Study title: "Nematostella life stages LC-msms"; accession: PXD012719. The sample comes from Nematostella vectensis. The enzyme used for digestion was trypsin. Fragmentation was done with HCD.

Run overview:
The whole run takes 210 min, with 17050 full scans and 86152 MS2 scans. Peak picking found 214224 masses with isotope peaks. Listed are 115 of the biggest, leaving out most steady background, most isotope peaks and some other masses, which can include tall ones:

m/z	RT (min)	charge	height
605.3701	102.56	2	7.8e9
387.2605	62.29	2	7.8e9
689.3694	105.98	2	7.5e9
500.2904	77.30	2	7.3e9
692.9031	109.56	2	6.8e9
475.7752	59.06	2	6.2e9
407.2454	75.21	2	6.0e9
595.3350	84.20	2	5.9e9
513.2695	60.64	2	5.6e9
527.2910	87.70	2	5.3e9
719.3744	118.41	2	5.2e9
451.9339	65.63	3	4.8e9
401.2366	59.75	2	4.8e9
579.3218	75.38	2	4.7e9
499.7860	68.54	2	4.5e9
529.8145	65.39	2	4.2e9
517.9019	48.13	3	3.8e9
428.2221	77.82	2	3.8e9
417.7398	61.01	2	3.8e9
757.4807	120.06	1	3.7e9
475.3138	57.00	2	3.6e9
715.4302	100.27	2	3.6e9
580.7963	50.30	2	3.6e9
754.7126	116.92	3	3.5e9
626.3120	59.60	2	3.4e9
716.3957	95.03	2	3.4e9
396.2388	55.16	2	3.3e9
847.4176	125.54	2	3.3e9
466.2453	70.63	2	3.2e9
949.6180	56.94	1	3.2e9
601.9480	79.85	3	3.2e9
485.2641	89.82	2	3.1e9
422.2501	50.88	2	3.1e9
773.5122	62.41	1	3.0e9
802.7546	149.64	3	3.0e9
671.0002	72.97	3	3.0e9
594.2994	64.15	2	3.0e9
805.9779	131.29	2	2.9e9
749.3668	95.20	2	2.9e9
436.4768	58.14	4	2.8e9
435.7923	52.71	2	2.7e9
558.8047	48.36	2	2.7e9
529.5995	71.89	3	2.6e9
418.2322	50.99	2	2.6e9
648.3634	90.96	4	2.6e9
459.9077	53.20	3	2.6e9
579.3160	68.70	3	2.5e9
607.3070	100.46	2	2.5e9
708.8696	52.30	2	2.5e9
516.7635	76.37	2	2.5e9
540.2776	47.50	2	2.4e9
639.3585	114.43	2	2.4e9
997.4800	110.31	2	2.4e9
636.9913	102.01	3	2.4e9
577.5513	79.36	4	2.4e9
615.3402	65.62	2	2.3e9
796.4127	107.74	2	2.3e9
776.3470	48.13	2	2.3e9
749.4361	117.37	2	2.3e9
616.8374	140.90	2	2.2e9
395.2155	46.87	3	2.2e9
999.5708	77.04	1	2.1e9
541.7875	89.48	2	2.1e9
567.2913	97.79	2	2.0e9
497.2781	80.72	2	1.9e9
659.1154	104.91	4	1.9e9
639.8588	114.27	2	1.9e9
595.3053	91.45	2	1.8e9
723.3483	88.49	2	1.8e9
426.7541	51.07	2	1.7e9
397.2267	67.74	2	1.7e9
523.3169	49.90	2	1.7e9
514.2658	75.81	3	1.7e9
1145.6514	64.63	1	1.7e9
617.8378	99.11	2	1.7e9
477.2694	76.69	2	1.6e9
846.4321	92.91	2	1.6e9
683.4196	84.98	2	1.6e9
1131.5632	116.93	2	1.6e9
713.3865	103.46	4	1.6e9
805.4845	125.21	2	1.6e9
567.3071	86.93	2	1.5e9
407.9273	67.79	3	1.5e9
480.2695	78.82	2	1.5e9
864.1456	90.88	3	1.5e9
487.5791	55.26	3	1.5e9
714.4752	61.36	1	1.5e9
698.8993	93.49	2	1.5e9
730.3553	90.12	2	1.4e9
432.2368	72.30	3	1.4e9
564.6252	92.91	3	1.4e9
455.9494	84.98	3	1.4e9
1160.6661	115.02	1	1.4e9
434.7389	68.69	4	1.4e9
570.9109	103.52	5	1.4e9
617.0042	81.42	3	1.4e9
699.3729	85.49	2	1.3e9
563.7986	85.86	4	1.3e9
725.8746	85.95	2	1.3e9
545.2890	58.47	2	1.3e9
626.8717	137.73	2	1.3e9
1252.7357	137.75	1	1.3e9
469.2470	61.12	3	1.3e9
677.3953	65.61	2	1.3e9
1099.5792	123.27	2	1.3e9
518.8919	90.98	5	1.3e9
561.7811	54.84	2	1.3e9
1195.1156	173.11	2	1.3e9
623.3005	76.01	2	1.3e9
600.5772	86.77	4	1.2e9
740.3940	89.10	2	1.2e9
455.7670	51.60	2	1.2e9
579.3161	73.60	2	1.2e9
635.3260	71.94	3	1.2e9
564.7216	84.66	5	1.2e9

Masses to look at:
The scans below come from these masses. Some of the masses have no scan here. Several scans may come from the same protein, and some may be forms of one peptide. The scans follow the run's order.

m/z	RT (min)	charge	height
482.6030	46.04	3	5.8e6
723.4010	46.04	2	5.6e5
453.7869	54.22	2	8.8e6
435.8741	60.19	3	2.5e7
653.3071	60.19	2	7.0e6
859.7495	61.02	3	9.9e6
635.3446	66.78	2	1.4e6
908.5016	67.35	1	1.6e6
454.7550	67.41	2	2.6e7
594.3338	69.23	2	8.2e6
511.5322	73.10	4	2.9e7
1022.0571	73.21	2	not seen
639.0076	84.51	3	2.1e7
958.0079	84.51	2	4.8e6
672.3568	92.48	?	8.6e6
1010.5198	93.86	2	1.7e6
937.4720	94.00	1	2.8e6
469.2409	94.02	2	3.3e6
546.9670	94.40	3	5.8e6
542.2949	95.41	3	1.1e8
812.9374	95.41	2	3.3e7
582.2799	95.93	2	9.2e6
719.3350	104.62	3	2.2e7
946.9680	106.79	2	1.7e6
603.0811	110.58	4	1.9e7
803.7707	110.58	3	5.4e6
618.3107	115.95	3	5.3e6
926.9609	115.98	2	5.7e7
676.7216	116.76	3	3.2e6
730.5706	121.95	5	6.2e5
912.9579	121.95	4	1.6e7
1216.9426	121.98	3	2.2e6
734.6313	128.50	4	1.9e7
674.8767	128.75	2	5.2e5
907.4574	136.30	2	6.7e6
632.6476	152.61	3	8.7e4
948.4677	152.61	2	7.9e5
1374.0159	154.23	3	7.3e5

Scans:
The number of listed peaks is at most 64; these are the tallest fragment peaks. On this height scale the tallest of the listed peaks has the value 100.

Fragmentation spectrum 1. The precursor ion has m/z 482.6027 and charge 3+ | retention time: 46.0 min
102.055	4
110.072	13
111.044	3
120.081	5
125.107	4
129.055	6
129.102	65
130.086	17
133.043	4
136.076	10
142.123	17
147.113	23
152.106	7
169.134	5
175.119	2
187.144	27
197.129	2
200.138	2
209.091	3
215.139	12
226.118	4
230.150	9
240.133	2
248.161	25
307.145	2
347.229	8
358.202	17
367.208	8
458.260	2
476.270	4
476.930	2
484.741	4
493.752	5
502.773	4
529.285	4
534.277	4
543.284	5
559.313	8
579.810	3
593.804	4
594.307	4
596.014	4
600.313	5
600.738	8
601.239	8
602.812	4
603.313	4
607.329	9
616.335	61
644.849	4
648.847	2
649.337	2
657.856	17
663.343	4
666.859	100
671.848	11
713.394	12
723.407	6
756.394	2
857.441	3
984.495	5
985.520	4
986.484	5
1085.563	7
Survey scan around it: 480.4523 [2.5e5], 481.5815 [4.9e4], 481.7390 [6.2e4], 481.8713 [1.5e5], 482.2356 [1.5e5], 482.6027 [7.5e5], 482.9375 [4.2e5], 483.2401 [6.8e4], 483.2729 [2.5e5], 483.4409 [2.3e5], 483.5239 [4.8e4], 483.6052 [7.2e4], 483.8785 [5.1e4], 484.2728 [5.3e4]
Interpreted peaks:
m/z 102.055: E immonium
m/z 129.102: y1-H2O
m/z 130.086: y1-NH3
m/z 147.113: y1
m/z 187.144: a2
m/z 197.129: b2-H2O
m/z 215.139: b2
m/z 230.150: y2-H2O
m/z 248.161: y2
m/z 347.229: y3
m/z 358.202: y6-H2O^2
m/z 367.208: y6^2
m/z 458.260: y4-H2O
m/z 476.270: y4
m/z 476.930: p-NH3^3
m/z 502.773: y8^2
m/z 559.313: y9^2
m/z 607.329: y10-H2O^2
m/z 616.335: y10^2
m/z 657.856: y11-H2O^2
m/z 666.859: y11^2
m/z 713.394: b6
Assignment: LTNIRDEKEVTK
Chance of being right: 0.99
Protein: T-complex protein 1 subunit theta (NEMVEDRAFT_v1g244189, A7SBU6)

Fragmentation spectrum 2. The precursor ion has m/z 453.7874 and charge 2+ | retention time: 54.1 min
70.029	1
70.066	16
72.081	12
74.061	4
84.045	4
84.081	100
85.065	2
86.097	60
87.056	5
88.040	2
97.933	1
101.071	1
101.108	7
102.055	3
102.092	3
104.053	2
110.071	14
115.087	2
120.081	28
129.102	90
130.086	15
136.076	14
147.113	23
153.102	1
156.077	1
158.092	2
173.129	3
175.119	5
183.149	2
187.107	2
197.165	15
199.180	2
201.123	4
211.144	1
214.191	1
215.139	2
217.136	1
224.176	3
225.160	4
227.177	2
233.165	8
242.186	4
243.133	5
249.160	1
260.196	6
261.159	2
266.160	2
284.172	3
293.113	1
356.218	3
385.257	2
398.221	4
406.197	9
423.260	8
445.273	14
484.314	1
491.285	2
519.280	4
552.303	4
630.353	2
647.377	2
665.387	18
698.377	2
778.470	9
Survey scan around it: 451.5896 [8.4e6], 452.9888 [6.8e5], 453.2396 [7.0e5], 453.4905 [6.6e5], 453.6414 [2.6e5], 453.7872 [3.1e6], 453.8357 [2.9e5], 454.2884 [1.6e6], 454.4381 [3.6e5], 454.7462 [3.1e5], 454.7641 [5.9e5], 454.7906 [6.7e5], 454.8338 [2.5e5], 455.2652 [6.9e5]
Interpreted peaks:
m/z 84.045: E-H2O immonium
m/z 84.081: K-NH3 immonium
m/z 86.097: L/I immonium
m/z 101.108: a1
m/z 102.055: E immonium
m/z 129.102: y1-H2O
m/z 130.086: y1-NH3
m/z 136.076: Y immonium
m/z 147.113: y1
m/z 214.191: a2
m/z 224.176: b2-H2O
m/z 225.160: b2-NH3
m/z 242.186: b2
m/z 260.196: y2
m/z 356.218: int(ILE)
m/z 406.197: int(LEY)
m/z 423.260: y3
m/z 445.273: p-NH3^2
m/z 484.314: b4
m/z 519.280: int(ILEY)
m/z 552.303: y4
m/z 630.353: b5-NH3
m/z 647.377: b5
m/z 665.387: y5
m/z 778.470: y6
Assignment: KILEYLK
Chance of being right: 0.99
Protein: Glutathione transferase (NEMVEDRAFT_v1g192646, A7SR87)

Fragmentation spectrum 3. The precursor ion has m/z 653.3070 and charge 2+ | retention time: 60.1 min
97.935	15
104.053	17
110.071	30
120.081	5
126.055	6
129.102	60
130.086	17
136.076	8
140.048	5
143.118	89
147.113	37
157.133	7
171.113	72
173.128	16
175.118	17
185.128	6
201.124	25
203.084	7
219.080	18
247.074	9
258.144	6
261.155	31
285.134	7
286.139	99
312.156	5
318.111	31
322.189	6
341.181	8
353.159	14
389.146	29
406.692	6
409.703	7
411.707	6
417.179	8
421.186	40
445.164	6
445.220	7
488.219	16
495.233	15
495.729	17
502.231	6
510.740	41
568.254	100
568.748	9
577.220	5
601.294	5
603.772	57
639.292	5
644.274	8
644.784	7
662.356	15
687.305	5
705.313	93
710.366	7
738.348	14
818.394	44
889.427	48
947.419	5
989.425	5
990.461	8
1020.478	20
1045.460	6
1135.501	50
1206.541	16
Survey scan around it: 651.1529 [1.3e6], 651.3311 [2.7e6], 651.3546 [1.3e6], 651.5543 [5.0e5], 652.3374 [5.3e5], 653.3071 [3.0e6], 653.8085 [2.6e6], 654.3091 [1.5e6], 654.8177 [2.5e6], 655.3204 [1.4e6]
Interpreted peaks:
m/z 104.053: M immonium
m/z 110.071: H immonium
m/z 120.081: F immonium
m/z 129.102: y1-H2O
m/z 130.086: y1-NH3
m/z 143.118: a2
m/z 147.113: y1
m/z 157.133: int(AL-CO)
m/z 171.113: b2
m/z 185.128: int(AL)
m/z 203.084: int(MA)
m/z 219.080: int(DM-CO)
m/z 247.074: int(DM)
m/z 258.144: a3
m/z 261.155: y2
m/z 285.134: int(HF)
m/z 286.139: b3
m/z 318.111: int(ADM)
m/z 322.189: int(ALH)
m/z 353.159: y5^2
m/z 389.146: int(ADMA)
m/z 409.703: y6^2
m/z 417.179: b4
m/z 421.186: y3
m/z 445.164: int(HFC(cam))
m/z 445.220: y7^2
m/z 488.219: b5
m/z 502.231: y8-NH3^2
m/z 510.740: y8^2
m/z 568.254: y4
m/z 601.294: b6
m/z 603.772: y10^2
m/z 705.313: y5
m/z 818.394: y6
m/z 889.427: y7
m/z 1020.478: y8
m/z 1045.460: b9
m/z 1135.501: y9
m/z 1206.541: y10
Assignment: VADMALHFC(cam)NK
Chance of being right: 0.99
Protein: T-complex protein 1 subunit theta (NEMVEDRAFT_v1g244189, A7SBU6)

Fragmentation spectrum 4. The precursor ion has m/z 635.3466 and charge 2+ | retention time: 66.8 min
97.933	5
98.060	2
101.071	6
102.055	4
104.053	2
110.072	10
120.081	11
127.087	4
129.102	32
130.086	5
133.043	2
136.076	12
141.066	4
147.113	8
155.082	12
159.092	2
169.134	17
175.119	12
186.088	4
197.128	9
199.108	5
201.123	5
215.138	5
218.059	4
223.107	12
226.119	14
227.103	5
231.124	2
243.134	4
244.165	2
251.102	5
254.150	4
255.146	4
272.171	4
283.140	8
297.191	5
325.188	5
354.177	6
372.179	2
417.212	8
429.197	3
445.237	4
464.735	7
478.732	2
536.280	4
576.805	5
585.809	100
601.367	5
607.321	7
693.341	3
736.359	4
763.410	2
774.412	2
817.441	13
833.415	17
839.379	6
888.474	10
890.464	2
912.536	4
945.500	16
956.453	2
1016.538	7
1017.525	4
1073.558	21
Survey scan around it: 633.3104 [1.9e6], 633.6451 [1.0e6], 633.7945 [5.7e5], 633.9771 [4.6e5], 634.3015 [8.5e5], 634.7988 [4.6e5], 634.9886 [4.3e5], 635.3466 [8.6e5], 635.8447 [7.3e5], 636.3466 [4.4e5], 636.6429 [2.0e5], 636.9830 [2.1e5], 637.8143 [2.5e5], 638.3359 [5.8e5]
Interpreted peaks:
m/z 102.055: E immonium
m/z 127.087: int(PG-CO)
m/z 155.082: int(PG)
m/z 169.134: a2
m/z 175.119: y1
m/z 186.088: int(GAG)
m/z 197.128: b2
m/z 215.138: int(EI-CO)
m/z 226.119: int(PGA)
m/z 243.134: int(EI)
m/z 254.150: b3
m/z 283.140: int(PGAG)
m/z 297.191: a4
m/z 325.188: b4
m/z 354.177: int(PGAGA)
m/z 372.179: int(EIE)
m/z 576.805: y12-H2O^2
m/z 585.809: y12^2
m/z 601.367: y5
m/z 817.441: y7
m/z 888.474: y8
m/z 945.500: y9
m/z 1016.538: y10
m/z 1073.558: y11
Assignment: VPGAGASEIELAR
Chance of being right: 0.99
Protein: T-complex protein 1 subunit theta (NEMVEDRAFT_v1g244189, A7SBU6)

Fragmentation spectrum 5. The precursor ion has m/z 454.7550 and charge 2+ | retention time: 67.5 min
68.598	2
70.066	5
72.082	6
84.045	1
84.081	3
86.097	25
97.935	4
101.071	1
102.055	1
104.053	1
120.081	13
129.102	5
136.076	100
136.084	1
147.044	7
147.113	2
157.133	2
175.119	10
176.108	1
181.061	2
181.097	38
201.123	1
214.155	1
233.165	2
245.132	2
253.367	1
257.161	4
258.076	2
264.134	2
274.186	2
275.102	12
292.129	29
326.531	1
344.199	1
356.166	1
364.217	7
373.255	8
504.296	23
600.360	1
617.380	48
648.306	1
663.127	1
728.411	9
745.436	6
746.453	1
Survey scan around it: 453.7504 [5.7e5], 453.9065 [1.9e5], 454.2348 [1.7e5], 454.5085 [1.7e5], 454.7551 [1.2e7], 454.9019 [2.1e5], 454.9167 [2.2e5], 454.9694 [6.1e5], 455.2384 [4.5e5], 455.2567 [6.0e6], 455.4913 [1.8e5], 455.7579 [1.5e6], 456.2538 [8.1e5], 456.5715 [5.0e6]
Interpreted peaks:
m/z 72.082: V immonium
m/z 84.045: Q-NH3 immonium
m/z 86.097: L/I immonium
m/z 101.071: Q immonium
m/z 104.053: M immonium
m/z 136.076: Y immonium
m/z 175.119: y1
m/z 245.132: int(IM)
m/z 257.161: y2-NH3
m/z 264.134: a2
m/z 274.186: y2
m/z 275.102: b2-NH3
m/z 292.129: b2
m/z 344.199: int(IMV)
m/z 373.255: y3
m/z 504.296: y4
m/z 617.380: y5
m/z 728.411: y6-NH3
m/z 745.436: y6
Assignment: YQIMVVR
Chance of being right: 0.99
Protein: T-complex protein 1 subunit theta (NEMVEDRAFT_v1g244189, A7SBU6)

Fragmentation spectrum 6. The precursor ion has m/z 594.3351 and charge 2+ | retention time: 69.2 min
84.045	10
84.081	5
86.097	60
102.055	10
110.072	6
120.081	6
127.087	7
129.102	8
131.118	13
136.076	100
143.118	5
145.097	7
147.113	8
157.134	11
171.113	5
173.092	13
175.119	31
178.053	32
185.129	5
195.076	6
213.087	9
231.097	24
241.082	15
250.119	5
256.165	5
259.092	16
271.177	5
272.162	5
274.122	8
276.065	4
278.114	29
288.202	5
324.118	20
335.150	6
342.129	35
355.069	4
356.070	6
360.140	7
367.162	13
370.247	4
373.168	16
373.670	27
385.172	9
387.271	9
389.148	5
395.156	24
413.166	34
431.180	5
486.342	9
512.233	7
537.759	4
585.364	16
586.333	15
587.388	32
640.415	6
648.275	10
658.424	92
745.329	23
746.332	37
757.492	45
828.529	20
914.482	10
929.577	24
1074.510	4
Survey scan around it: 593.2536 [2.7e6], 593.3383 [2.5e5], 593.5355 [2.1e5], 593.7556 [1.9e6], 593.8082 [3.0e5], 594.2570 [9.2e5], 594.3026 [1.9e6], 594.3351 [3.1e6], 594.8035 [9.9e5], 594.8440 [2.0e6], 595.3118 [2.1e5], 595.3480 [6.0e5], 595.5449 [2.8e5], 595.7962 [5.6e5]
Interpreted peaks:
m/z 84.045: E-H2O immonium
m/z 86.097: L/I immonium
m/z 102.055: a1
m/z 143.118: int(AV-CO)
m/z 145.097: int(TA-CO)
m/z 171.113: int(AV)
m/z 173.092: int(TA)
m/z 175.119: y1
m/z 231.097: a2
m/z 241.082: b2-H2O
m/z 259.092: b2
m/z 271.177: y2-NH3
m/z 272.162: int(TAV)
m/z 288.202: y2
m/z 342.129: b3-H2O
m/z 360.140: b3
m/z 370.247: y3-NH3
m/z 387.271: y3
m/z 413.166: b4-H2O
m/z 431.180: b4
m/z 486.342: y4
m/z 512.233: b5-H2O
m/z 587.388: y5
m/z 640.415: y6-H2O
m/z 658.424: y6
m/z 757.492: y7
m/z 828.529: y8
m/z 929.577: y9
Assignment: EETAVATVVIR
Chance of being right: 0.99
Protein: T-complex protein 1 subunit theta (NEMVEDRAFT_v1g244189, A7SBU6)

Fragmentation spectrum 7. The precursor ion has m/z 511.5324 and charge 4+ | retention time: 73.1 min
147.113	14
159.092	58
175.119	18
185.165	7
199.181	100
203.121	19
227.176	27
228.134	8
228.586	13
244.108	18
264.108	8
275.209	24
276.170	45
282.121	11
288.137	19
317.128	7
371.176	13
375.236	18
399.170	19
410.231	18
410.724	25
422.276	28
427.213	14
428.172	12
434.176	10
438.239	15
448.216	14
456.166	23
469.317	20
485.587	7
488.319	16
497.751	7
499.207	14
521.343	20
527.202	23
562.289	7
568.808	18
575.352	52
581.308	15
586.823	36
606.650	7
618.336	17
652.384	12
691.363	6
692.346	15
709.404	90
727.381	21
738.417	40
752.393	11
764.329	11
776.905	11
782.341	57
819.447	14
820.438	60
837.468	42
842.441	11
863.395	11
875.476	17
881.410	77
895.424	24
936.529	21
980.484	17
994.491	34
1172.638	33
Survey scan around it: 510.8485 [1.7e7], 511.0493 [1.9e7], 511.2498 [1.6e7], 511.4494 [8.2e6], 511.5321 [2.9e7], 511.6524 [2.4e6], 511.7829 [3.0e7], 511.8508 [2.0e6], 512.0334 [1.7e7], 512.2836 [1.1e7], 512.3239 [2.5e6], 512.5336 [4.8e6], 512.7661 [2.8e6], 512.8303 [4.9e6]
Interpreted peaks:
m/z 147.113: y1
m/z 199.181: a2
m/z 227.176: b2
m/z 275.209: y2
m/z 288.137: int(GMV)
m/z 317.128: int(QGM)
m/z 410.724: y7-NH3^2
m/z 422.276: y3
m/z 521.343: y4
m/z 652.384: y5
m/z 709.404: y6
m/z 820.438: y7-NH3
m/z 837.468: y7
m/z 936.529: y8
Assignment: ILGSGIHNSEVVQGMVFKK
Chance of being right: 0.99
Protein: T-complex protein 1 subunit theta (NEMVEDRAFT_v1g244189, A7SBU6)
Probably mixed in: C(cam)GTHAPGWMVGSHPSLHYSLVTR [z=5] - y1 175.119, y3 375.236, b4 456.166, y4 488.319, b5 527.202, y5 575.352, y6 738.417, y7 875.476, y10 1172.638

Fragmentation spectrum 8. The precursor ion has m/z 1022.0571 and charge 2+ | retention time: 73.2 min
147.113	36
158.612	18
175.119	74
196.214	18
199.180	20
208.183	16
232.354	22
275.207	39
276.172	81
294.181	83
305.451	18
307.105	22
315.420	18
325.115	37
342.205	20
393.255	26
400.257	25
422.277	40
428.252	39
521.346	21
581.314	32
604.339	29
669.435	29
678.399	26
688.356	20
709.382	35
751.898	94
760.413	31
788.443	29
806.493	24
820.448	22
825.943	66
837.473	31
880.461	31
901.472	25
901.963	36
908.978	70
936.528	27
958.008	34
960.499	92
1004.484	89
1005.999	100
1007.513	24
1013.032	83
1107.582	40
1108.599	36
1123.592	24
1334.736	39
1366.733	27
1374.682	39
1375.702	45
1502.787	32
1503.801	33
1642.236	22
Same neutral mass as scan 7, in a different charge state and at about the same time. Shared peaks include that scan's y1, y2, y3, y4, y7 and y8.
Interpreted peaks:
m/z 147.113: y1
m/z 199.180: a2
m/z 275.207: y2
m/z 400.257: a5
m/z 422.277: y3
m/z 428.252: b5
m/z 521.346: y4
m/z 678.399: b7
m/z 751.898: y13^2
m/z 820.448: y7-NH3
m/z 837.473: y7
m/z 880.461: y16^2
m/z 908.978: y17^2
m/z 936.528: y8
m/z 1107.582: b11
m/z 1374.682: b14-NH3
m/z 1502.787: y13
m/z 1503.801: y13 isotope
Assignment: ILGSGIHNSEVVQGMVFKK
Chance of being right: 0.99
Protein: T-complex protein 1 subunit theta (NEMVEDRAFT_v1g244189, A7SBU6)

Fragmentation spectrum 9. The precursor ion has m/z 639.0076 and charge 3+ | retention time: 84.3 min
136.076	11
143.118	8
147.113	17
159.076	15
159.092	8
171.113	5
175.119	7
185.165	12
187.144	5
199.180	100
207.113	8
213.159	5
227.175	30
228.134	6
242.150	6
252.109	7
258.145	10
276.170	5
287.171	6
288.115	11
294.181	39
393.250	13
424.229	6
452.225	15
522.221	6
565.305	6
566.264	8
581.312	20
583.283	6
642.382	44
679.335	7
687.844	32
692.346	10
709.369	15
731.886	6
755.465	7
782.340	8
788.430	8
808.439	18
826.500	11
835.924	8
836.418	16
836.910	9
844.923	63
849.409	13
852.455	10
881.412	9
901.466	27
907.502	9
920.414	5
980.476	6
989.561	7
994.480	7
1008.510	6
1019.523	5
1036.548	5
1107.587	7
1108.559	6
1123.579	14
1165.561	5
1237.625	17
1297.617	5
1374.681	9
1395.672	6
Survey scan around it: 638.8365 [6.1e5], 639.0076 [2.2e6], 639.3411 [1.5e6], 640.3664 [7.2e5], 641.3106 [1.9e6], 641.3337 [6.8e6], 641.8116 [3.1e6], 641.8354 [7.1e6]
Relative to scan 8, the neutral mass is about 128.10 Da lighter. Shared peaks include scan 8's b11 and y1. Shifted by that mass: that scan's y3 to 294.181 (y2 here), y4 to 393.250 (y3 here), y7 to 709.369 (y6 here), y8 to 808.439 (y7 here), y13 to 1374.681 (y12 here).
Interpreted peaks:
m/z 143.118: int(LG-CO)
m/z 147.113: y1
m/z 171.113: int(LG)
m/z 199.180: a2
m/z 227.175: b2
m/z 228.134: int(VQ)
m/z 252.109: int(HN)
m/z 258.145: int(LGS)
m/z 276.170: y2-H2O
m/z 294.181: y2
m/z 393.250: y3
m/z 452.225: int(IHNS)
m/z 581.312: y5
m/z 679.335: y12-NH3^2
m/z 687.844: y12^2
m/z 692.346: y6-NH3
m/z 709.369: y6
m/z 808.439: y7
m/z 835.924: y16-H2O^2
m/z 836.418: y16-NH3^2
m/z 844.923: y16^2
m/z 901.466: y17^2
m/z 907.502: y8
m/z 1008.510: b10
m/z 1019.523: y9-NH3
m/z 1036.548: y9
m/z 1107.587: b11
m/z 1123.579: y10
m/z 1237.625: y11
m/z 1374.681: y12
Assignment: ILGSGIHNSEVVQGMVFK
Chance of being right: 0.99
Protein: T-complex protein 1 subunit theta (NEMVEDRAFT_v1g244189, A7SBU6)

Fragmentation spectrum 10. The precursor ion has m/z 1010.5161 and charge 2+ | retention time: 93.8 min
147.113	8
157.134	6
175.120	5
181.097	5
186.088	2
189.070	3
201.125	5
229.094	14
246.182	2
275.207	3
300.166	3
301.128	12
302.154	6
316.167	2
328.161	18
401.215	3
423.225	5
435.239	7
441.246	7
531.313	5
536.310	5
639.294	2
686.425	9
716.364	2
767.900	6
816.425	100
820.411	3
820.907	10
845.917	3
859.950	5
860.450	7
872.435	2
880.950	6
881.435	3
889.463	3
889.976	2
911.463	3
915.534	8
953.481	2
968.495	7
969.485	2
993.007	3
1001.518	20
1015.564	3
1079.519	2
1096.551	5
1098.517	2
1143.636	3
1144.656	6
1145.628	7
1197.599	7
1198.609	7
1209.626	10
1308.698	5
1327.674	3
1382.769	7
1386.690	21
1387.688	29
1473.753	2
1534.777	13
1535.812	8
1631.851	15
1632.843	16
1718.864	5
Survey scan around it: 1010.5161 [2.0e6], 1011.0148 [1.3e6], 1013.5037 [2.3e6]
Interpreted peaks:
m/z 147.113: y1
m/z 186.088: int(QG)
m/z 189.070: b2
m/z 201.125: int(LS)
m/z 275.207: y2
m/z 302.154: b3
m/z 423.225: int(PPEV)
m/z 435.239: y3
m/z 536.310: int(PPEVI)
m/z 767.900: y13^2
m/z 816.425: y14^2
m/z 859.950: y15^2
m/z 860.450: y15^2 isotope
m/z 911.463: y7
m/z 968.495: y8
m/z 1001.518: p-H2O^2
m/z 1079.519: y9-NH3
m/z 1096.551: y9
m/z 1209.626: y10
m/z 1308.698: y11
m/z 1534.777: y13
m/z 1631.851: y14
m/z 1632.843: y14 isotope
m/z 1718.864: y15
Assignment: MGLSPPEVIQGYELAC(cam)KK
Chance of being right: 0.99
Protein: T-complex protein 1 subunit theta (NEMVEDRAFT_v1g244189, A7SBU6)

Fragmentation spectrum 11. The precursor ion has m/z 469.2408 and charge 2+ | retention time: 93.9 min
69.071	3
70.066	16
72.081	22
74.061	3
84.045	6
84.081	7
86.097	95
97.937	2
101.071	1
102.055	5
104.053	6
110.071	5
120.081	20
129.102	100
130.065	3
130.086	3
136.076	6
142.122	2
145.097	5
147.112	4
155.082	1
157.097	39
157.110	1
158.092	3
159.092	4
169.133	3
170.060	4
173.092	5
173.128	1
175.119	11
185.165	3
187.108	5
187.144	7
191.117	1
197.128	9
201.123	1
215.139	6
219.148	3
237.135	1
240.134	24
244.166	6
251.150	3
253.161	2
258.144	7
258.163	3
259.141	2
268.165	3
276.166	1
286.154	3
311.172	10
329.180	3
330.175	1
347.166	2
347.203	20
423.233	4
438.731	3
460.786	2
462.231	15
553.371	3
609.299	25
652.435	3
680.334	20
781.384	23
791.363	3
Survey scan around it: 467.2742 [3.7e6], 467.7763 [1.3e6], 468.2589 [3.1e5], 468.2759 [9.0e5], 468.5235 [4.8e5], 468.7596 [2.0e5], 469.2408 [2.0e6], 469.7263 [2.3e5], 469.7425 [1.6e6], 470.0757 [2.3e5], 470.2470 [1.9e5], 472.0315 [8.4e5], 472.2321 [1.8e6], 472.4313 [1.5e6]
Interpreted peaks:
m/z 72.081: V immonium
m/z 74.061: T immonium
m/z 84.045: E-H2O immonium
m/z 84.081: K-NH3 immonium
m/z 102.055: E immonium
m/z 120.081: F immonium
m/z 129.102: a2
m/z 130.086: y1-NH3
m/z 145.097: int(TA-CO)
m/z 147.112: y1
m/z 155.082: int(TA-H2O)
m/z 157.097: b2
m/z 159.092: W immonium
m/z 173.092: int(TA)
m/z 240.134: b3-H2O
m/z 258.144: b3
m/z 311.172: b4-H2O
m/z 329.180: b4
m/z 462.231: y3
m/z 609.299: y4
m/z 680.334: y5
m/z 781.384: y6
m/z 791.363: b7
Assignment: VGTAFWEK
Chance of being right: 0.98
Protein: Glutathione transferase (NEMVEDRAFT_v1g192646, A7SR87)

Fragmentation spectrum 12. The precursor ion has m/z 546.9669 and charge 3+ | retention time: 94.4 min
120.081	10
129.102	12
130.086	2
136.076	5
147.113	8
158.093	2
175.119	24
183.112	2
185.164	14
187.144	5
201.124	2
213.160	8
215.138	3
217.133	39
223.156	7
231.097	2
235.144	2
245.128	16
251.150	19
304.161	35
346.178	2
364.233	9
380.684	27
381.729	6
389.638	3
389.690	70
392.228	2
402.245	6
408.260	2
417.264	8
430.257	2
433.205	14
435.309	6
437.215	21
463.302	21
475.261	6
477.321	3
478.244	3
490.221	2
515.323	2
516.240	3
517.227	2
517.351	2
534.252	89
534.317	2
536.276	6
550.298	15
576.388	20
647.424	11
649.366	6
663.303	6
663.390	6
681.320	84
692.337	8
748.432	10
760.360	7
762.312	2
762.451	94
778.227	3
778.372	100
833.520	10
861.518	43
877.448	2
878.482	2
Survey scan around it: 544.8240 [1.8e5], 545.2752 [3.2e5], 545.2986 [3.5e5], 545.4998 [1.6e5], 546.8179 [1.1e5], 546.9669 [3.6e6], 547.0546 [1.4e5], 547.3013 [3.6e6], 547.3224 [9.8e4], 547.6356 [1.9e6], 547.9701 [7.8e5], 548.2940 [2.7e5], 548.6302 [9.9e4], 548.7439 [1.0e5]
Interpreted peaks: none made
Assignment: unassigned

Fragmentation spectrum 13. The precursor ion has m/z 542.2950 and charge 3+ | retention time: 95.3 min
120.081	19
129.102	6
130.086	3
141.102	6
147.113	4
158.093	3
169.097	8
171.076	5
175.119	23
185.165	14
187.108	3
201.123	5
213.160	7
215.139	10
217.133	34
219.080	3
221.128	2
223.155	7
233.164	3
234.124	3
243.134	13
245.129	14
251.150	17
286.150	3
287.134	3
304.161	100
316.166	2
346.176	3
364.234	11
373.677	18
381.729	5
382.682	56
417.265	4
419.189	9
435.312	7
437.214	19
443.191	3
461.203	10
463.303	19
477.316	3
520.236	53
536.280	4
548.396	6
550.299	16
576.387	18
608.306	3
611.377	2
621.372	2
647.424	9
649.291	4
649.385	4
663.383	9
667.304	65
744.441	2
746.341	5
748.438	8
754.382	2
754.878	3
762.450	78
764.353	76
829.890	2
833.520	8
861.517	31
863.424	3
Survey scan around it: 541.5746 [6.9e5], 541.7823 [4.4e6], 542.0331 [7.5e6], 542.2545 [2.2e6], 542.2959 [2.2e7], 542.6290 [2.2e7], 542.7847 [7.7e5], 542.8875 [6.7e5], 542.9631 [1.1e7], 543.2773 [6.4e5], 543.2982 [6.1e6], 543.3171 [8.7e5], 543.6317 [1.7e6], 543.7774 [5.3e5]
Interpreted peaks:
m/z 120.081: F immonium
m/z 158.093: y1-NH3
m/z 175.119: y1
m/z 185.165: a2
m/z 213.160: b2
m/z 217.133: int(PF-CO)
m/z 223.155: int(LH-CO)
m/z 245.129: int(PF)
m/z 251.150: int(LH)
m/z 286.150: y2-H2O
m/z 287.134: y2-NH3
m/z 304.161: y2
m/z 346.176: int(PFT)
m/z 364.234: int(LLH)
m/z 373.677: y6-H2O^2
m/z 381.729: b7^2
m/z 382.682: y6^2
m/z 419.189: y3
m/z 437.214: int(HLAD)
m/z 461.203: int(PFTD)
m/z 463.303: b4
m/z 477.316: int(LLHL)
m/z 520.236: y4
m/z 576.387: b5
m/z 647.424: b6
m/z 649.291: y5-H2O
m/z 667.304: y5
m/z 744.441: b7-H2O
m/z 746.341: y6-H2O
m/z 762.450: b7
m/z 764.353: y6
m/z 833.520: a8
m/z 861.517: b8
m/z 863.424: y7
Assignment: VLLHLADVPFTDER
Chance of being right: 0.99
Protein: Glutathione transferase (NEMVEDRAFT_v1g192646, A7SR87)

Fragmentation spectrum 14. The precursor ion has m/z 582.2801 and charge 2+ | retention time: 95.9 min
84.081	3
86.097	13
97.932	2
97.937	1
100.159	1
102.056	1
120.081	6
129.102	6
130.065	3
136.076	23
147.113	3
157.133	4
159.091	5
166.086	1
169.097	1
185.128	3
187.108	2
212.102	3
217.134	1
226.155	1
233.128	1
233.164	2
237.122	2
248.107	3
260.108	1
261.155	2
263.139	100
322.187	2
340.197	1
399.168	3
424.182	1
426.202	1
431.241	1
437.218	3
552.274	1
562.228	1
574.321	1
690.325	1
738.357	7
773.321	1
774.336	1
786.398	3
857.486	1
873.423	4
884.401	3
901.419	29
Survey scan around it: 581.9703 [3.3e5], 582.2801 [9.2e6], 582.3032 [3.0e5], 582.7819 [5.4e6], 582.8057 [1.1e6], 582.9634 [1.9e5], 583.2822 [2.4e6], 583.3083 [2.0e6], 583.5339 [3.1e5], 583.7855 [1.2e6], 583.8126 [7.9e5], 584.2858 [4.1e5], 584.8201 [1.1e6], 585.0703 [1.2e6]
Interpreted peaks:
m/z 84.081: K-NH3 immonium
m/z 120.081: F immonium
m/z 136.076: Y immonium
m/z 159.091: W immonium
m/z 166.086: y1
m/z 212.102: int(PN)
m/z 226.155: b2
m/z 263.139: y2
m/z 322.187: b3-H2O
m/z 340.197: b3
m/z 399.168: int(PDW)
m/z 424.182: int(PNPD)
m/z 426.202: y3
m/z 552.274: b5
m/z 562.228: int(PDWY)
m/z 738.357: b6
m/z 773.321: int(PNPDWY)
m/z 873.423: a7
m/z 884.401: b7-NH3
m/z 901.419: b7
Assignment: KPNPDWYPF
Chance of being right: 0.99
Protein: Glutathione transferase (NEMVEDRAFT_v1g192646, A7SR87)

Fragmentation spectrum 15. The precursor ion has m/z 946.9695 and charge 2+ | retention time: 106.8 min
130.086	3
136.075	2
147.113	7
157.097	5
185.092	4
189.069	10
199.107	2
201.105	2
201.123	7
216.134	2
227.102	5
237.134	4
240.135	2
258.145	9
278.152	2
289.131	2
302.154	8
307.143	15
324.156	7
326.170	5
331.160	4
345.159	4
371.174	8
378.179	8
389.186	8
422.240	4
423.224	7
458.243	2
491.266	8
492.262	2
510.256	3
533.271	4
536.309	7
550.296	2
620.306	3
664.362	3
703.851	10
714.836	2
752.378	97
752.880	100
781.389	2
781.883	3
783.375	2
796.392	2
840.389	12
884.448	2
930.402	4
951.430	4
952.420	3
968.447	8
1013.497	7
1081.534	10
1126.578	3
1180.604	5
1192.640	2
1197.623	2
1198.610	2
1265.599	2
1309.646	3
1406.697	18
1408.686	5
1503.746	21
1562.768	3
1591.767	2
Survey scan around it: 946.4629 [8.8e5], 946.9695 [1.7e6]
Interpreted peaks:
m/z 130.086: y1-NH3
m/z 136.075: Y immonium
m/z 147.113: y1
m/z 157.097: int(SP-CO)
m/z 185.092: int(SP)
m/z 189.069: b2
m/z 199.107: int(PE-CO)
m/z 201.123: int(LS)
m/z 227.102: int(PE)
m/z 240.135: int(GLS-H2O)
m/z 258.145: int(GLS)
m/z 289.131: y2-H2O
m/z 302.154: b3
m/z 307.143: y2
m/z 324.156: int(PPE)
m/z 326.170: int(PEV)
m/z 345.159: int(LAC(cam))
m/z 371.174: b4-H2O
m/z 378.179: y3
m/z 389.186: b4
m/z 423.224: int(PPEV)
m/z 491.266: y4
m/z 536.309: int(PPEVI)
m/z 620.306: y5
m/z 664.362: int(PPEVIQ)
m/z 703.851: y12^2
m/z 752.378: y13^2
m/z 752.880: y13^2 isotope
m/z 783.375: y6
m/z 840.389: y7
m/z 951.430: y8-NH3
m/z 968.447: y8
m/z 1081.534: y9
m/z 1180.604: y10
m/z 1309.646: y11
m/z 1406.697: y12
m/z 1503.746: y13
Assignment: MGLSPPEVIQGYELAC(cam)K as its M+1 isotope
Chance of being right: 0.99
Protein: T-complex protein 1 subunit theta (NEMVEDRAFT_v1g244189, A7SBU6)

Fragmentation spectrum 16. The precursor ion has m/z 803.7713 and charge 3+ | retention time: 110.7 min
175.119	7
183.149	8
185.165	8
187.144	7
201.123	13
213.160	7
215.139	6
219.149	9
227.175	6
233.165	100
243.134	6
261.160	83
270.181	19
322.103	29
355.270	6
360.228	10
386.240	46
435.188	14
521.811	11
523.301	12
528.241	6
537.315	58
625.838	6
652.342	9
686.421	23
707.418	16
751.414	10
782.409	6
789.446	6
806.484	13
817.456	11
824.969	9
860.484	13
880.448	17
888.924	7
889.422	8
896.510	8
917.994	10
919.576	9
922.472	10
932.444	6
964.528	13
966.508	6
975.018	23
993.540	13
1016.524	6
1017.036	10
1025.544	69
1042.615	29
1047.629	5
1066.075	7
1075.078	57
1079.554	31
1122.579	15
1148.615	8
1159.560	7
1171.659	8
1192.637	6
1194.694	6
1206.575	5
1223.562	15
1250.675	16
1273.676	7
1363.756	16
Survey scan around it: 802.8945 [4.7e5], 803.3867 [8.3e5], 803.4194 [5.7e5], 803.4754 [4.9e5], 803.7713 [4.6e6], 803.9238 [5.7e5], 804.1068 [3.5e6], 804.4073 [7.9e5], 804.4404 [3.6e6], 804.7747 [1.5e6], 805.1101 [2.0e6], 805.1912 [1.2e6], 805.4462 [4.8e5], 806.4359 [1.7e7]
Interpreted peaks:
m/z 187.144: int(TI-CO)
m/z 201.123: y2-NH3
m/z 215.139: int(TI)
m/z 227.175: int(II)
m/z 233.165: a2
m/z 243.134: int(EL)
m/z 261.160: b2
m/z 355.270: int(IIK)
m/z 360.228: b3
m/z 386.240: y4
m/z 523.301: y5
m/z 625.838: y11^2
m/z 652.342: y6
m/z 751.414: y7
m/z 789.446: y14^2
m/z 824.969: y15^2
m/z 860.484: y16^2
m/z 880.448: y8
m/z 917.994: y17^2
m/z 966.508: y18-NH3^2
m/z 975.018: y18^2
m/z 993.540: y9
m/z 1017.036: y19-NH3^2
m/z 1025.544: y19^2
m/z 1066.075: y20-H2O^2
m/z 1075.078: y20^2
m/z 1122.579: y10
m/z 1148.615: y21^2
m/z 1250.675: y11
m/z 1363.756: y12
Assignment: LFVTNDAATIIKELEVEHPAAK
Chance of being right: 0.99
Protein: T-complex protein 1 subunit theta (NEMVEDRAFT_v1g244189, A7SBU6)

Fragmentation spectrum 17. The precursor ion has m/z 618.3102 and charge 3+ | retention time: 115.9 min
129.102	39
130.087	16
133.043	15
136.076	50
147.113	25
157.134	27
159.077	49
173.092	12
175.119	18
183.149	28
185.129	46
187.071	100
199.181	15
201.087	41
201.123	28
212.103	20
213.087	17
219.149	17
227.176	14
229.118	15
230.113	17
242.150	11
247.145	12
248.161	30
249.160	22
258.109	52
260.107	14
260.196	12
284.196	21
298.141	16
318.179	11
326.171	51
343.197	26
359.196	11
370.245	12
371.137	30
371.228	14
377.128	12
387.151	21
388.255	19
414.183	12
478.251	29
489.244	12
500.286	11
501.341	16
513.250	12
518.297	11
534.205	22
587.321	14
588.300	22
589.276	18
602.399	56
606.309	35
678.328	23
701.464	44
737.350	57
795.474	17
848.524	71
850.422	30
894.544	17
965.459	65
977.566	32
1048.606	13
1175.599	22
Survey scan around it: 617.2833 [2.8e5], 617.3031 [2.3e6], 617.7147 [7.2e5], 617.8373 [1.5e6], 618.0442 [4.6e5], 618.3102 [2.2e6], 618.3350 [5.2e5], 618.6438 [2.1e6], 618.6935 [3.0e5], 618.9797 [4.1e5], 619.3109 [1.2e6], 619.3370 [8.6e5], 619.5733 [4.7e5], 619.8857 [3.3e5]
Interpreted peaks:
m/z 129.102: y1-H2O
m/z 130.087: y1-NH3
m/z 133.043: C(cam) immonium
m/z 147.113: y1
m/z 157.134: a2
m/z 185.129: b2
m/z 248.161: y2
m/z 284.196: b3
m/z 318.179: int(AVF)
m/z 326.171: int(PLD)
m/z 359.196: y3-H2O
m/z 478.251: y4
m/z 500.286: b5-H2O
m/z 518.297: b5
m/z 588.300: y10^2
m/z 606.309: y5
m/z 678.328: b6
m/z 737.350: y6
m/z 965.459: y8
m/z 1175.599: y10
Assignment: IAVFSC(cam)PLDLMQTETK
Chance of being right: 0.99
Protein: T-complex protein 1 subunit theta (NEMVEDRAFT_v1g244189, A7SBU6)

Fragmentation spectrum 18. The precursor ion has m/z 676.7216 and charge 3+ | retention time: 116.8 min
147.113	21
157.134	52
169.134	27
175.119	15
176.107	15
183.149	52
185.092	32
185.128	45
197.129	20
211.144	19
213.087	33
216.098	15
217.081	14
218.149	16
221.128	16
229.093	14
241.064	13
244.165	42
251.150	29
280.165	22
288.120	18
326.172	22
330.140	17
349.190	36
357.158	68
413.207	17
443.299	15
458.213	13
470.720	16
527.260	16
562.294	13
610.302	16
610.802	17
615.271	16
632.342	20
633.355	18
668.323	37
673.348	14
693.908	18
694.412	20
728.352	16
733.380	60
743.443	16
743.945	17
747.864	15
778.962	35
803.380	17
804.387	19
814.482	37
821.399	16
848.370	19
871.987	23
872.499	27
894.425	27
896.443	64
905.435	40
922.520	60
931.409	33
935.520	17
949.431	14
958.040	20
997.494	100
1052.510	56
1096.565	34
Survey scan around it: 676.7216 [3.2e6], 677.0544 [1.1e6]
Interpreted peaks:
m/z 147.113: y1
m/z 157.134: a2
m/z 185.128: b2
m/z 218.149: y2
m/z 288.120: int(ATD)
m/z 349.190: y3
m/z 693.908: y12^2
m/z 694.412: y12^2 isotope
m/z 743.443: y13^2
m/z 743.945: y13^2 isotope
m/z 778.962: y14^2
m/z 814.482: y15^2
m/z 871.987: y16^2
m/z 922.520: y17^2
m/z 958.040: y18^2
Assignment: LATDAAVTVLRVDQIIMAK
Chance of being right: 0.99
Protein: T-complex protein 1 subunit theta (NEMVEDRAFT_v1g244189, A7SBU6)

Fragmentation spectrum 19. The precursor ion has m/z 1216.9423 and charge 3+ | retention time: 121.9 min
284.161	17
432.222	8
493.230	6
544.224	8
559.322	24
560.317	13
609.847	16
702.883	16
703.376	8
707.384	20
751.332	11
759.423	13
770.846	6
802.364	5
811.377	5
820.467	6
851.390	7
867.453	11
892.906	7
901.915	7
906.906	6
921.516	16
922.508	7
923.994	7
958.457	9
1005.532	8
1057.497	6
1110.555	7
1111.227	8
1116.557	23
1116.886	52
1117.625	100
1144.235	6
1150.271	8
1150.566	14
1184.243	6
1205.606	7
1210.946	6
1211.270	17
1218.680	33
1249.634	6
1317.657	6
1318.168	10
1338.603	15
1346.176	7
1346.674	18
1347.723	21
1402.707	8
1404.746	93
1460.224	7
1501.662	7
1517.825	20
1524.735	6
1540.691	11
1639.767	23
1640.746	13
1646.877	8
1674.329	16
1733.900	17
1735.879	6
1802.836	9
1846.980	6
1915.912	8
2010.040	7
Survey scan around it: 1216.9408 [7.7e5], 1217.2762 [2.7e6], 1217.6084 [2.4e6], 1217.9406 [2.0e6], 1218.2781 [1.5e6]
Interpreted peaks:
m/z 284.161: b3-H2O
m/z 432.222: y3
m/z 493.230: int(YLSE)
m/z 544.224: int(PTTED)
m/z 559.322: y9^2
m/z 560.317: y4
m/z 609.847: y10^2
m/z 702.883: y12^2
m/z 707.384: y5
m/z 759.423: y13^2
m/z 770.846: b14^2
m/z 811.377: b15-H2O^2
m/z 820.467: y6
m/z 867.453: y15^2
m/z 892.906: b16-H2O^2
m/z 901.915: b16^2
m/z 921.516: y7
m/z 923.994: y16^2
m/z 958.457: b9
m/z 1005.532: y17^2
m/z 1057.497: b19-H2O^2
m/z 1116.557: y29^3
m/z 1116.886: y29^3 isotope
m/z 1117.625: y9
m/z 1210.946: p-H2O^3
m/z 1211.270: p-NH3^3
m/z 1218.680: y10
m/z 1317.657: y22^2
m/z 1318.168: y22^2 isotope
m/z 1346.176: y23^2
m/z 1346.674: y23^2 isotope
m/z 1347.723: y11
m/z 1402.707: y24^2
m/z 1404.746: y12
m/z 1460.224: y25^2
m/z 1517.825: y13
m/z 1524.735: y26^2
m/z 1540.691: b14
m/z 1639.767: b15
m/z 1646.877: y14
m/z 1674.329: y29^2
m/z 1733.900: y15
m/z 1802.836: b16
m/z 1846.980: y16
m/z 1915.912: b17
m/z 2010.040: y17
Assignment: VTTPTTEDLGHC(cam)DLVYLSEIGETPVTIFKQER
Chance of being right: 0.99
Protein: T-complex protein 1 subunit theta (NEMVEDRAFT_v1g244189, A7SBU6)

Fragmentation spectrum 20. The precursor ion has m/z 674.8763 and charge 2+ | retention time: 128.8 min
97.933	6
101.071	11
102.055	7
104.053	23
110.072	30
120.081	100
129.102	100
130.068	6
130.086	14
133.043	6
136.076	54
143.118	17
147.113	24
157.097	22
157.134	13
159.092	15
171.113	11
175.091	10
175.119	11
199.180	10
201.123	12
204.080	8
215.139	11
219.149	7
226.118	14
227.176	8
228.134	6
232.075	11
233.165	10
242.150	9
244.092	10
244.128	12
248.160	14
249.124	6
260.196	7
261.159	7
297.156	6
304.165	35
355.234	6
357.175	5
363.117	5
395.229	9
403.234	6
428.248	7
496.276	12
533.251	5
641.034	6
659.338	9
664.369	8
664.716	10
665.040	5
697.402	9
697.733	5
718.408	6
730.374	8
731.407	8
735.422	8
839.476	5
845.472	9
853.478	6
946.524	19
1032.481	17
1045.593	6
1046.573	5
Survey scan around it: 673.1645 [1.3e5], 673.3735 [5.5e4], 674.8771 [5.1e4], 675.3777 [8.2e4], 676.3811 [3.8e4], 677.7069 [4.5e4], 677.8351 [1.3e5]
Interpreted peaks:
m/z 120.081: F immonium
m/z 129.102: a1
m/z 130.086: y1-NH3
m/z 147.113: y1
m/z 157.097: b1
m/z 226.118: int(AAT-H2O)
m/z 244.128: int(AAT)
m/z 260.196: y2
m/z 304.165: b2
m/z 403.234: b3
m/z 845.472: y8
m/z 946.524: y9
m/z 1045.593: y10
Assignment: (carb)-LFVTNDAATIIK
Chance of being right: 0.85
Protein: T-complex protein 1 subunit theta (NEMVEDRAFT_v1g244189, A7SBU6)

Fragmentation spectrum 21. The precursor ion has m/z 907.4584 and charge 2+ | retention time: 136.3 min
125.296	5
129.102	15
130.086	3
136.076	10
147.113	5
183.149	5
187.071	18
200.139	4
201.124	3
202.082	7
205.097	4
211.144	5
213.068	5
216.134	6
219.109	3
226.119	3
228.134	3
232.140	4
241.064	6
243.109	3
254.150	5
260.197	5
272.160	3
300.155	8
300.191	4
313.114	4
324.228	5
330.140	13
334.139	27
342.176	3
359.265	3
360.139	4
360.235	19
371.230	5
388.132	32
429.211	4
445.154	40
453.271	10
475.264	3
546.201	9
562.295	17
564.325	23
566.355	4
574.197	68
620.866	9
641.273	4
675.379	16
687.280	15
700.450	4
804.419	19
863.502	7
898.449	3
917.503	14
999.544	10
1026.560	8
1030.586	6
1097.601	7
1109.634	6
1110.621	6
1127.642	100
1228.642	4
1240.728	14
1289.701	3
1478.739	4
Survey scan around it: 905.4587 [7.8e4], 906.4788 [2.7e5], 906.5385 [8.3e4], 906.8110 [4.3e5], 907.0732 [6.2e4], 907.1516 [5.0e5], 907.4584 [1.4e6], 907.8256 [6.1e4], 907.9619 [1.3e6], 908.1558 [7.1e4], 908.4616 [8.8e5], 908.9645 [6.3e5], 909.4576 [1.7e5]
Interpreted peaks:
m/z 129.102: y1-H2O
m/z 130.086: y1-NH3
m/z 147.113: y1
m/z 183.149: int(LP-CO)
m/z 187.071: int(GE)
m/z 201.124: int(IS)
m/z 205.097: int(FG)
m/z 211.144: int(LP)
m/z 213.068: a2
m/z 241.064: b2
m/z 300.155: int(GEL)
m/z 324.228: int(LPL)
m/z 334.139: int(FGE)
m/z 360.139: a3
m/z 360.235: y3
m/z 388.132: b3
m/z 445.154: b4
m/z 453.271: int(ELPL)
m/z 475.264: y4
m/z 546.201: a5
m/z 562.295: y5
m/z 564.325: y10^2
m/z 566.355: int(PLLEI)
m/z 574.197: b5
m/z 620.866: y11^2
m/z 675.379: y6
m/z 687.280: b6
m/z 804.419: y7
m/z 898.449: p-H2O^2
m/z 917.503: y8
m/z 1030.586: y9
m/z 1109.634: y10-H2O
m/z 1110.621: y10-NH3
m/z 1127.642: y10
m/z 1240.728: y11
Assignment: C(pyrocam)PFGELPLLEISDGRK
Chance of being right: 0.75
Protein: Glutathione transferase (NEMVEDRAFT_v1g192646, A7SR87), if the peptide is right

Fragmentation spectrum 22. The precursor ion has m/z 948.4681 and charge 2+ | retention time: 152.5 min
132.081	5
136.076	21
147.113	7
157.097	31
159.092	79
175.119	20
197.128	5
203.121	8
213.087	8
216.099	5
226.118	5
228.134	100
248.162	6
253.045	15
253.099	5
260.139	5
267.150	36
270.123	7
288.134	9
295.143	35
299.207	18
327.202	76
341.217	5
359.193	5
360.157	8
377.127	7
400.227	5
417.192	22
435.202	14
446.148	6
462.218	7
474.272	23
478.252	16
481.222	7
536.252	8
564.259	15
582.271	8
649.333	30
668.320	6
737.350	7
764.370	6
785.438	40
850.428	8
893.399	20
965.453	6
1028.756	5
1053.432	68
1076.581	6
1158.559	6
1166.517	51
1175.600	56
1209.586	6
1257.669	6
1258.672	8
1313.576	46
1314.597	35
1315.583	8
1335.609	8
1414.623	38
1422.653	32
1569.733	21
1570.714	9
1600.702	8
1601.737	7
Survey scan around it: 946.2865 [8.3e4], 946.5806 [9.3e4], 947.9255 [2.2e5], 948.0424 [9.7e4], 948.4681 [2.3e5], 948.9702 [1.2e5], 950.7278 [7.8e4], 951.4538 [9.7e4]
Relative to scan 17, the neutral mass is about 43.01 Da heavier. The peaks in common include scan 17's y1, y2, y4, y6, y8 and y10. Shifted by that mass: that scan's b2 to 228.134, b3 to 327.202.
Interpreted peaks:
m/z 147.113: y1
m/z 157.097: b1
m/z 228.134: b2
m/z 248.162: y2
m/z 299.207: a3
m/z 327.202: b3
m/z 359.193: y3-H2O
m/z 360.157: int(DLM)
m/z 474.272: b4
m/z 478.252: y4
m/z 668.320: y11^2
m/z 737.350: y6
m/z 850.428: y7
m/z 965.453: y8
m/z 1158.559: y10-NH3
m/z 1175.600: y10
m/z 1422.653: y12
m/z 1569.733: y13
Assignment: (carb)-IAVFSC(cam)PLDLMQTETK
Chance of being right: 0.90
Protein: T-complex protein 1 subunit theta (NEMVEDRAFT_v1g244189, A7SBU6)

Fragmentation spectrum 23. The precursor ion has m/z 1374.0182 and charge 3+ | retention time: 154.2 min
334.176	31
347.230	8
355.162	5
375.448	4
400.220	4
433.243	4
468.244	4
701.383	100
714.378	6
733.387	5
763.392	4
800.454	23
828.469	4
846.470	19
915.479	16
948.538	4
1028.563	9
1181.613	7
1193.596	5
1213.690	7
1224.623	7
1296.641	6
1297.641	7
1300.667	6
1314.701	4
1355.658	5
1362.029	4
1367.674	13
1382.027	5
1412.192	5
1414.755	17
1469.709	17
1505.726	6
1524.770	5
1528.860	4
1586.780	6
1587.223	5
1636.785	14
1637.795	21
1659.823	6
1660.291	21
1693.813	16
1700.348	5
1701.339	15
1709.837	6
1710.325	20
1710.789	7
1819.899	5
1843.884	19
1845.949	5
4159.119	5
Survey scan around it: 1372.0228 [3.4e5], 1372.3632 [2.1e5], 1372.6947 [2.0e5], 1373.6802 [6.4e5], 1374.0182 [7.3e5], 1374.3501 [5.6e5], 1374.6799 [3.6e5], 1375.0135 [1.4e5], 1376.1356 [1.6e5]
Interpreted peaks:
m/z 334.176: b3
m/z 347.230: y3
m/z 355.162: int(PEQ)
m/z 400.220: int(VGDK)
m/z 433.243: b4
m/z 468.244: int(PEQL)
m/z 701.383: y6
m/z 733.387: b7
m/z 800.454: y7
m/z 828.469: b8-H2O
m/z 846.470: b8
m/z 915.479: y8
m/z 1028.563: y9
m/z 1181.613: b11
m/z 1213.690: y11
m/z 1224.623: y21^2
m/z 1296.641: b12
m/z 1297.641: b12 isotope
m/z 1355.658: y23^2
m/z 1367.674: p-H2O^3
m/z 1412.192: y24^2
m/z 1414.755: y13
m/z 1469.709: y25^2
m/z 1524.770: b14
m/z 1586.780: y27^2
m/z 1660.291: b29^2
m/z 1693.813: y29^2
m/z 1701.339: b30-NH3^2
m/z 1709.837: b30^2
m/z 1710.325: b30^2 isotope
m/z 1843.884: y32^2
Assignment: GYLVGDKITYADIDFFC(cam)FFN(deam)GFINSGKLDVPEQLSK as its M+1 isotope
Chance of being right: 0.85
Protein: Glutathione transferase (NEMVEDRAFT_v1g192646, A7SR87)

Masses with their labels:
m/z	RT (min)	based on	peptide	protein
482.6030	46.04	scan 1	LTNIRDEKEVTK	T-complex protein 1 subunit theta (A7SBU6)
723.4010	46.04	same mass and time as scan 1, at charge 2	LTNIRDEKEVTK	T-complex protein 1 subunit theta (A7SBU6)
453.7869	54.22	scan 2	KILEYLK	Glutathione transferase (A7SR87)
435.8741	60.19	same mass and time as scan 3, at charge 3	VADMALHFC(cam)NK	T-complex protein 1 subunit theta (A7SBU6)
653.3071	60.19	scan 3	VADMALHFC(cam)NK	T-complex protein 1 subunit theta (A7SBU6)
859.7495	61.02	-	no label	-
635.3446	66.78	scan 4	VPGAGASEIELAR	T-complex protein 1 subunit theta (A7SBU6)
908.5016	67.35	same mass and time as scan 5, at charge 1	YQIMVVR	T-complex protein 1 subunit theta (A7SBU6)
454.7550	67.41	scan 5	YQIMVVR	T-complex protein 1 subunit theta (A7SBU6)
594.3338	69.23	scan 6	EETAVATVVIR	T-complex protein 1 subunit theta (A7SBU6)
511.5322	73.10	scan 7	ILGSGIHNSEVVQGMVFKK	T-complex protein 1 subunit theta (A7SBU6)
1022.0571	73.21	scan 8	ILGSGIHNSEVVQGMVFKK	T-complex protein 1 subunit theta (A7SBU6)
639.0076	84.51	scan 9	ILGSGIHNSEVVQGMVFK	T-complex protein 1 subunit theta (A7SBU6)
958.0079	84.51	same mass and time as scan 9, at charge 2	ILGSGIHNSEVVQGMVFK	T-complex protein 1 subunit theta (A7SBU6)
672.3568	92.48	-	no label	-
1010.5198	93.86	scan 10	MGLSPPEVIQGYELAC(cam)KK	T-complex protein 1 subunit theta (A7SBU6)
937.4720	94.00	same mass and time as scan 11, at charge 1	VGTAFWEK	Glutathione transferase (A7SR87)
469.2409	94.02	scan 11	VGTAFWEK	Glutathione transferase (A7SR87)
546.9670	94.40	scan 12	no label	-
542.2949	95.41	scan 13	VLLHLADVPFTDER	Glutathione transferase (A7SR87)
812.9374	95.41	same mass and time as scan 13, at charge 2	VLLHLADVPFTDER	Glutathione transferase (A7SR87)
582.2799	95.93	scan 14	KPNPDWYPF	Glutathione transferase (A7SR87)
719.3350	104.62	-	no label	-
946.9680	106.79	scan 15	MGLSPPEVIQGYELAC(cam)K as its M+1 isotope	T-complex protein 1 subunit theta (A7SBU6)
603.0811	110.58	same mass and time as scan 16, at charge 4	LFVTNDAATIIKELEVEHPAAK	T-complex protein 1 subunit theta (A7SBU6)
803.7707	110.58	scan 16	LFVTNDAATIIKELEVEHPAAK	T-complex protein 1 subunit theta (A7SBU6)
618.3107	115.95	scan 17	IAVFSC(cam)PLDLMQTETK	T-complex protein 1 subunit theta (A7SBU6)
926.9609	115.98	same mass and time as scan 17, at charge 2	IAVFSC(cam)PLDLMQTETK	T-complex protein 1 subunit theta (A7SBU6)
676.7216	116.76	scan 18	LATDAAVTVLRVDQIIMAK	T-complex protein 1 subunit theta (A7SBU6)
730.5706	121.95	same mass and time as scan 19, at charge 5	VTTPTTEDLGHC(cam)DLVYLSEIGETPVTIFKQER	T-complex protein 1 subunit theta (A7SBU6)
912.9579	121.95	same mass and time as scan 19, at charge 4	VTTPTTEDLGHC(cam)DLVYLSEIGETPVTIFKQER	T-complex protein 1 subunit theta (A7SBU6)
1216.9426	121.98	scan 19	VTTPTTEDLGHC(cam)DLVYLSEIGETPVTIFKQER	T-complex protein 1 subunit theta (A7SBU6)
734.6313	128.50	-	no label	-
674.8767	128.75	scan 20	(carb)-LFVTNDAATIIK	T-complex protein 1 subunit theta (A7SBU6)
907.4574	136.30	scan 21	C(pyrocam)PFGELPLLEISDGRK (uncertain)	Glutathione transferase (A7SR87), if the peptide is right
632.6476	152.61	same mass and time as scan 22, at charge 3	(carb)-IAVFSC(cam)PLDLMQTETK	T-complex protein 1 subunit theta (A7SBU6)
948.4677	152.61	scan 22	(carb)-IAVFSC(cam)PLDLMQTETK	T-complex protein 1 subunit theta (A7SBU6)
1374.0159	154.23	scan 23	GYLVGDKITYADIDFFC(cam)FFN(deam)GFINSGKLDVPEQLSK as its M+1 isotope	Glutathione transferase (A7SR87)

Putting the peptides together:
- Scans 1, 3, 4, 5, 6, 7, 8, 9, 10, 15, 16, 17, 18, 19, 20 and 22: 14 peptides of T-complex protein 1 subunit theta (NEMVEDRAFT_v1g244189, A7SBU6). These scans cover residues 62-83, 120-137, 150-161, 206-224, 238-253, 296-313, 335-377, 408-420 and 509-527 of its 543 residues.
- Scans 2, 11, 13, 14 and 23: 5 peptides of Glutathione transferase (NEMVEDRAFT_v1g192646, A7SR87). These scans cover residues 21-34, 106-113, 149-184, 200-206 and 209-217 of its 217 residues. Scan 21 may belong here too.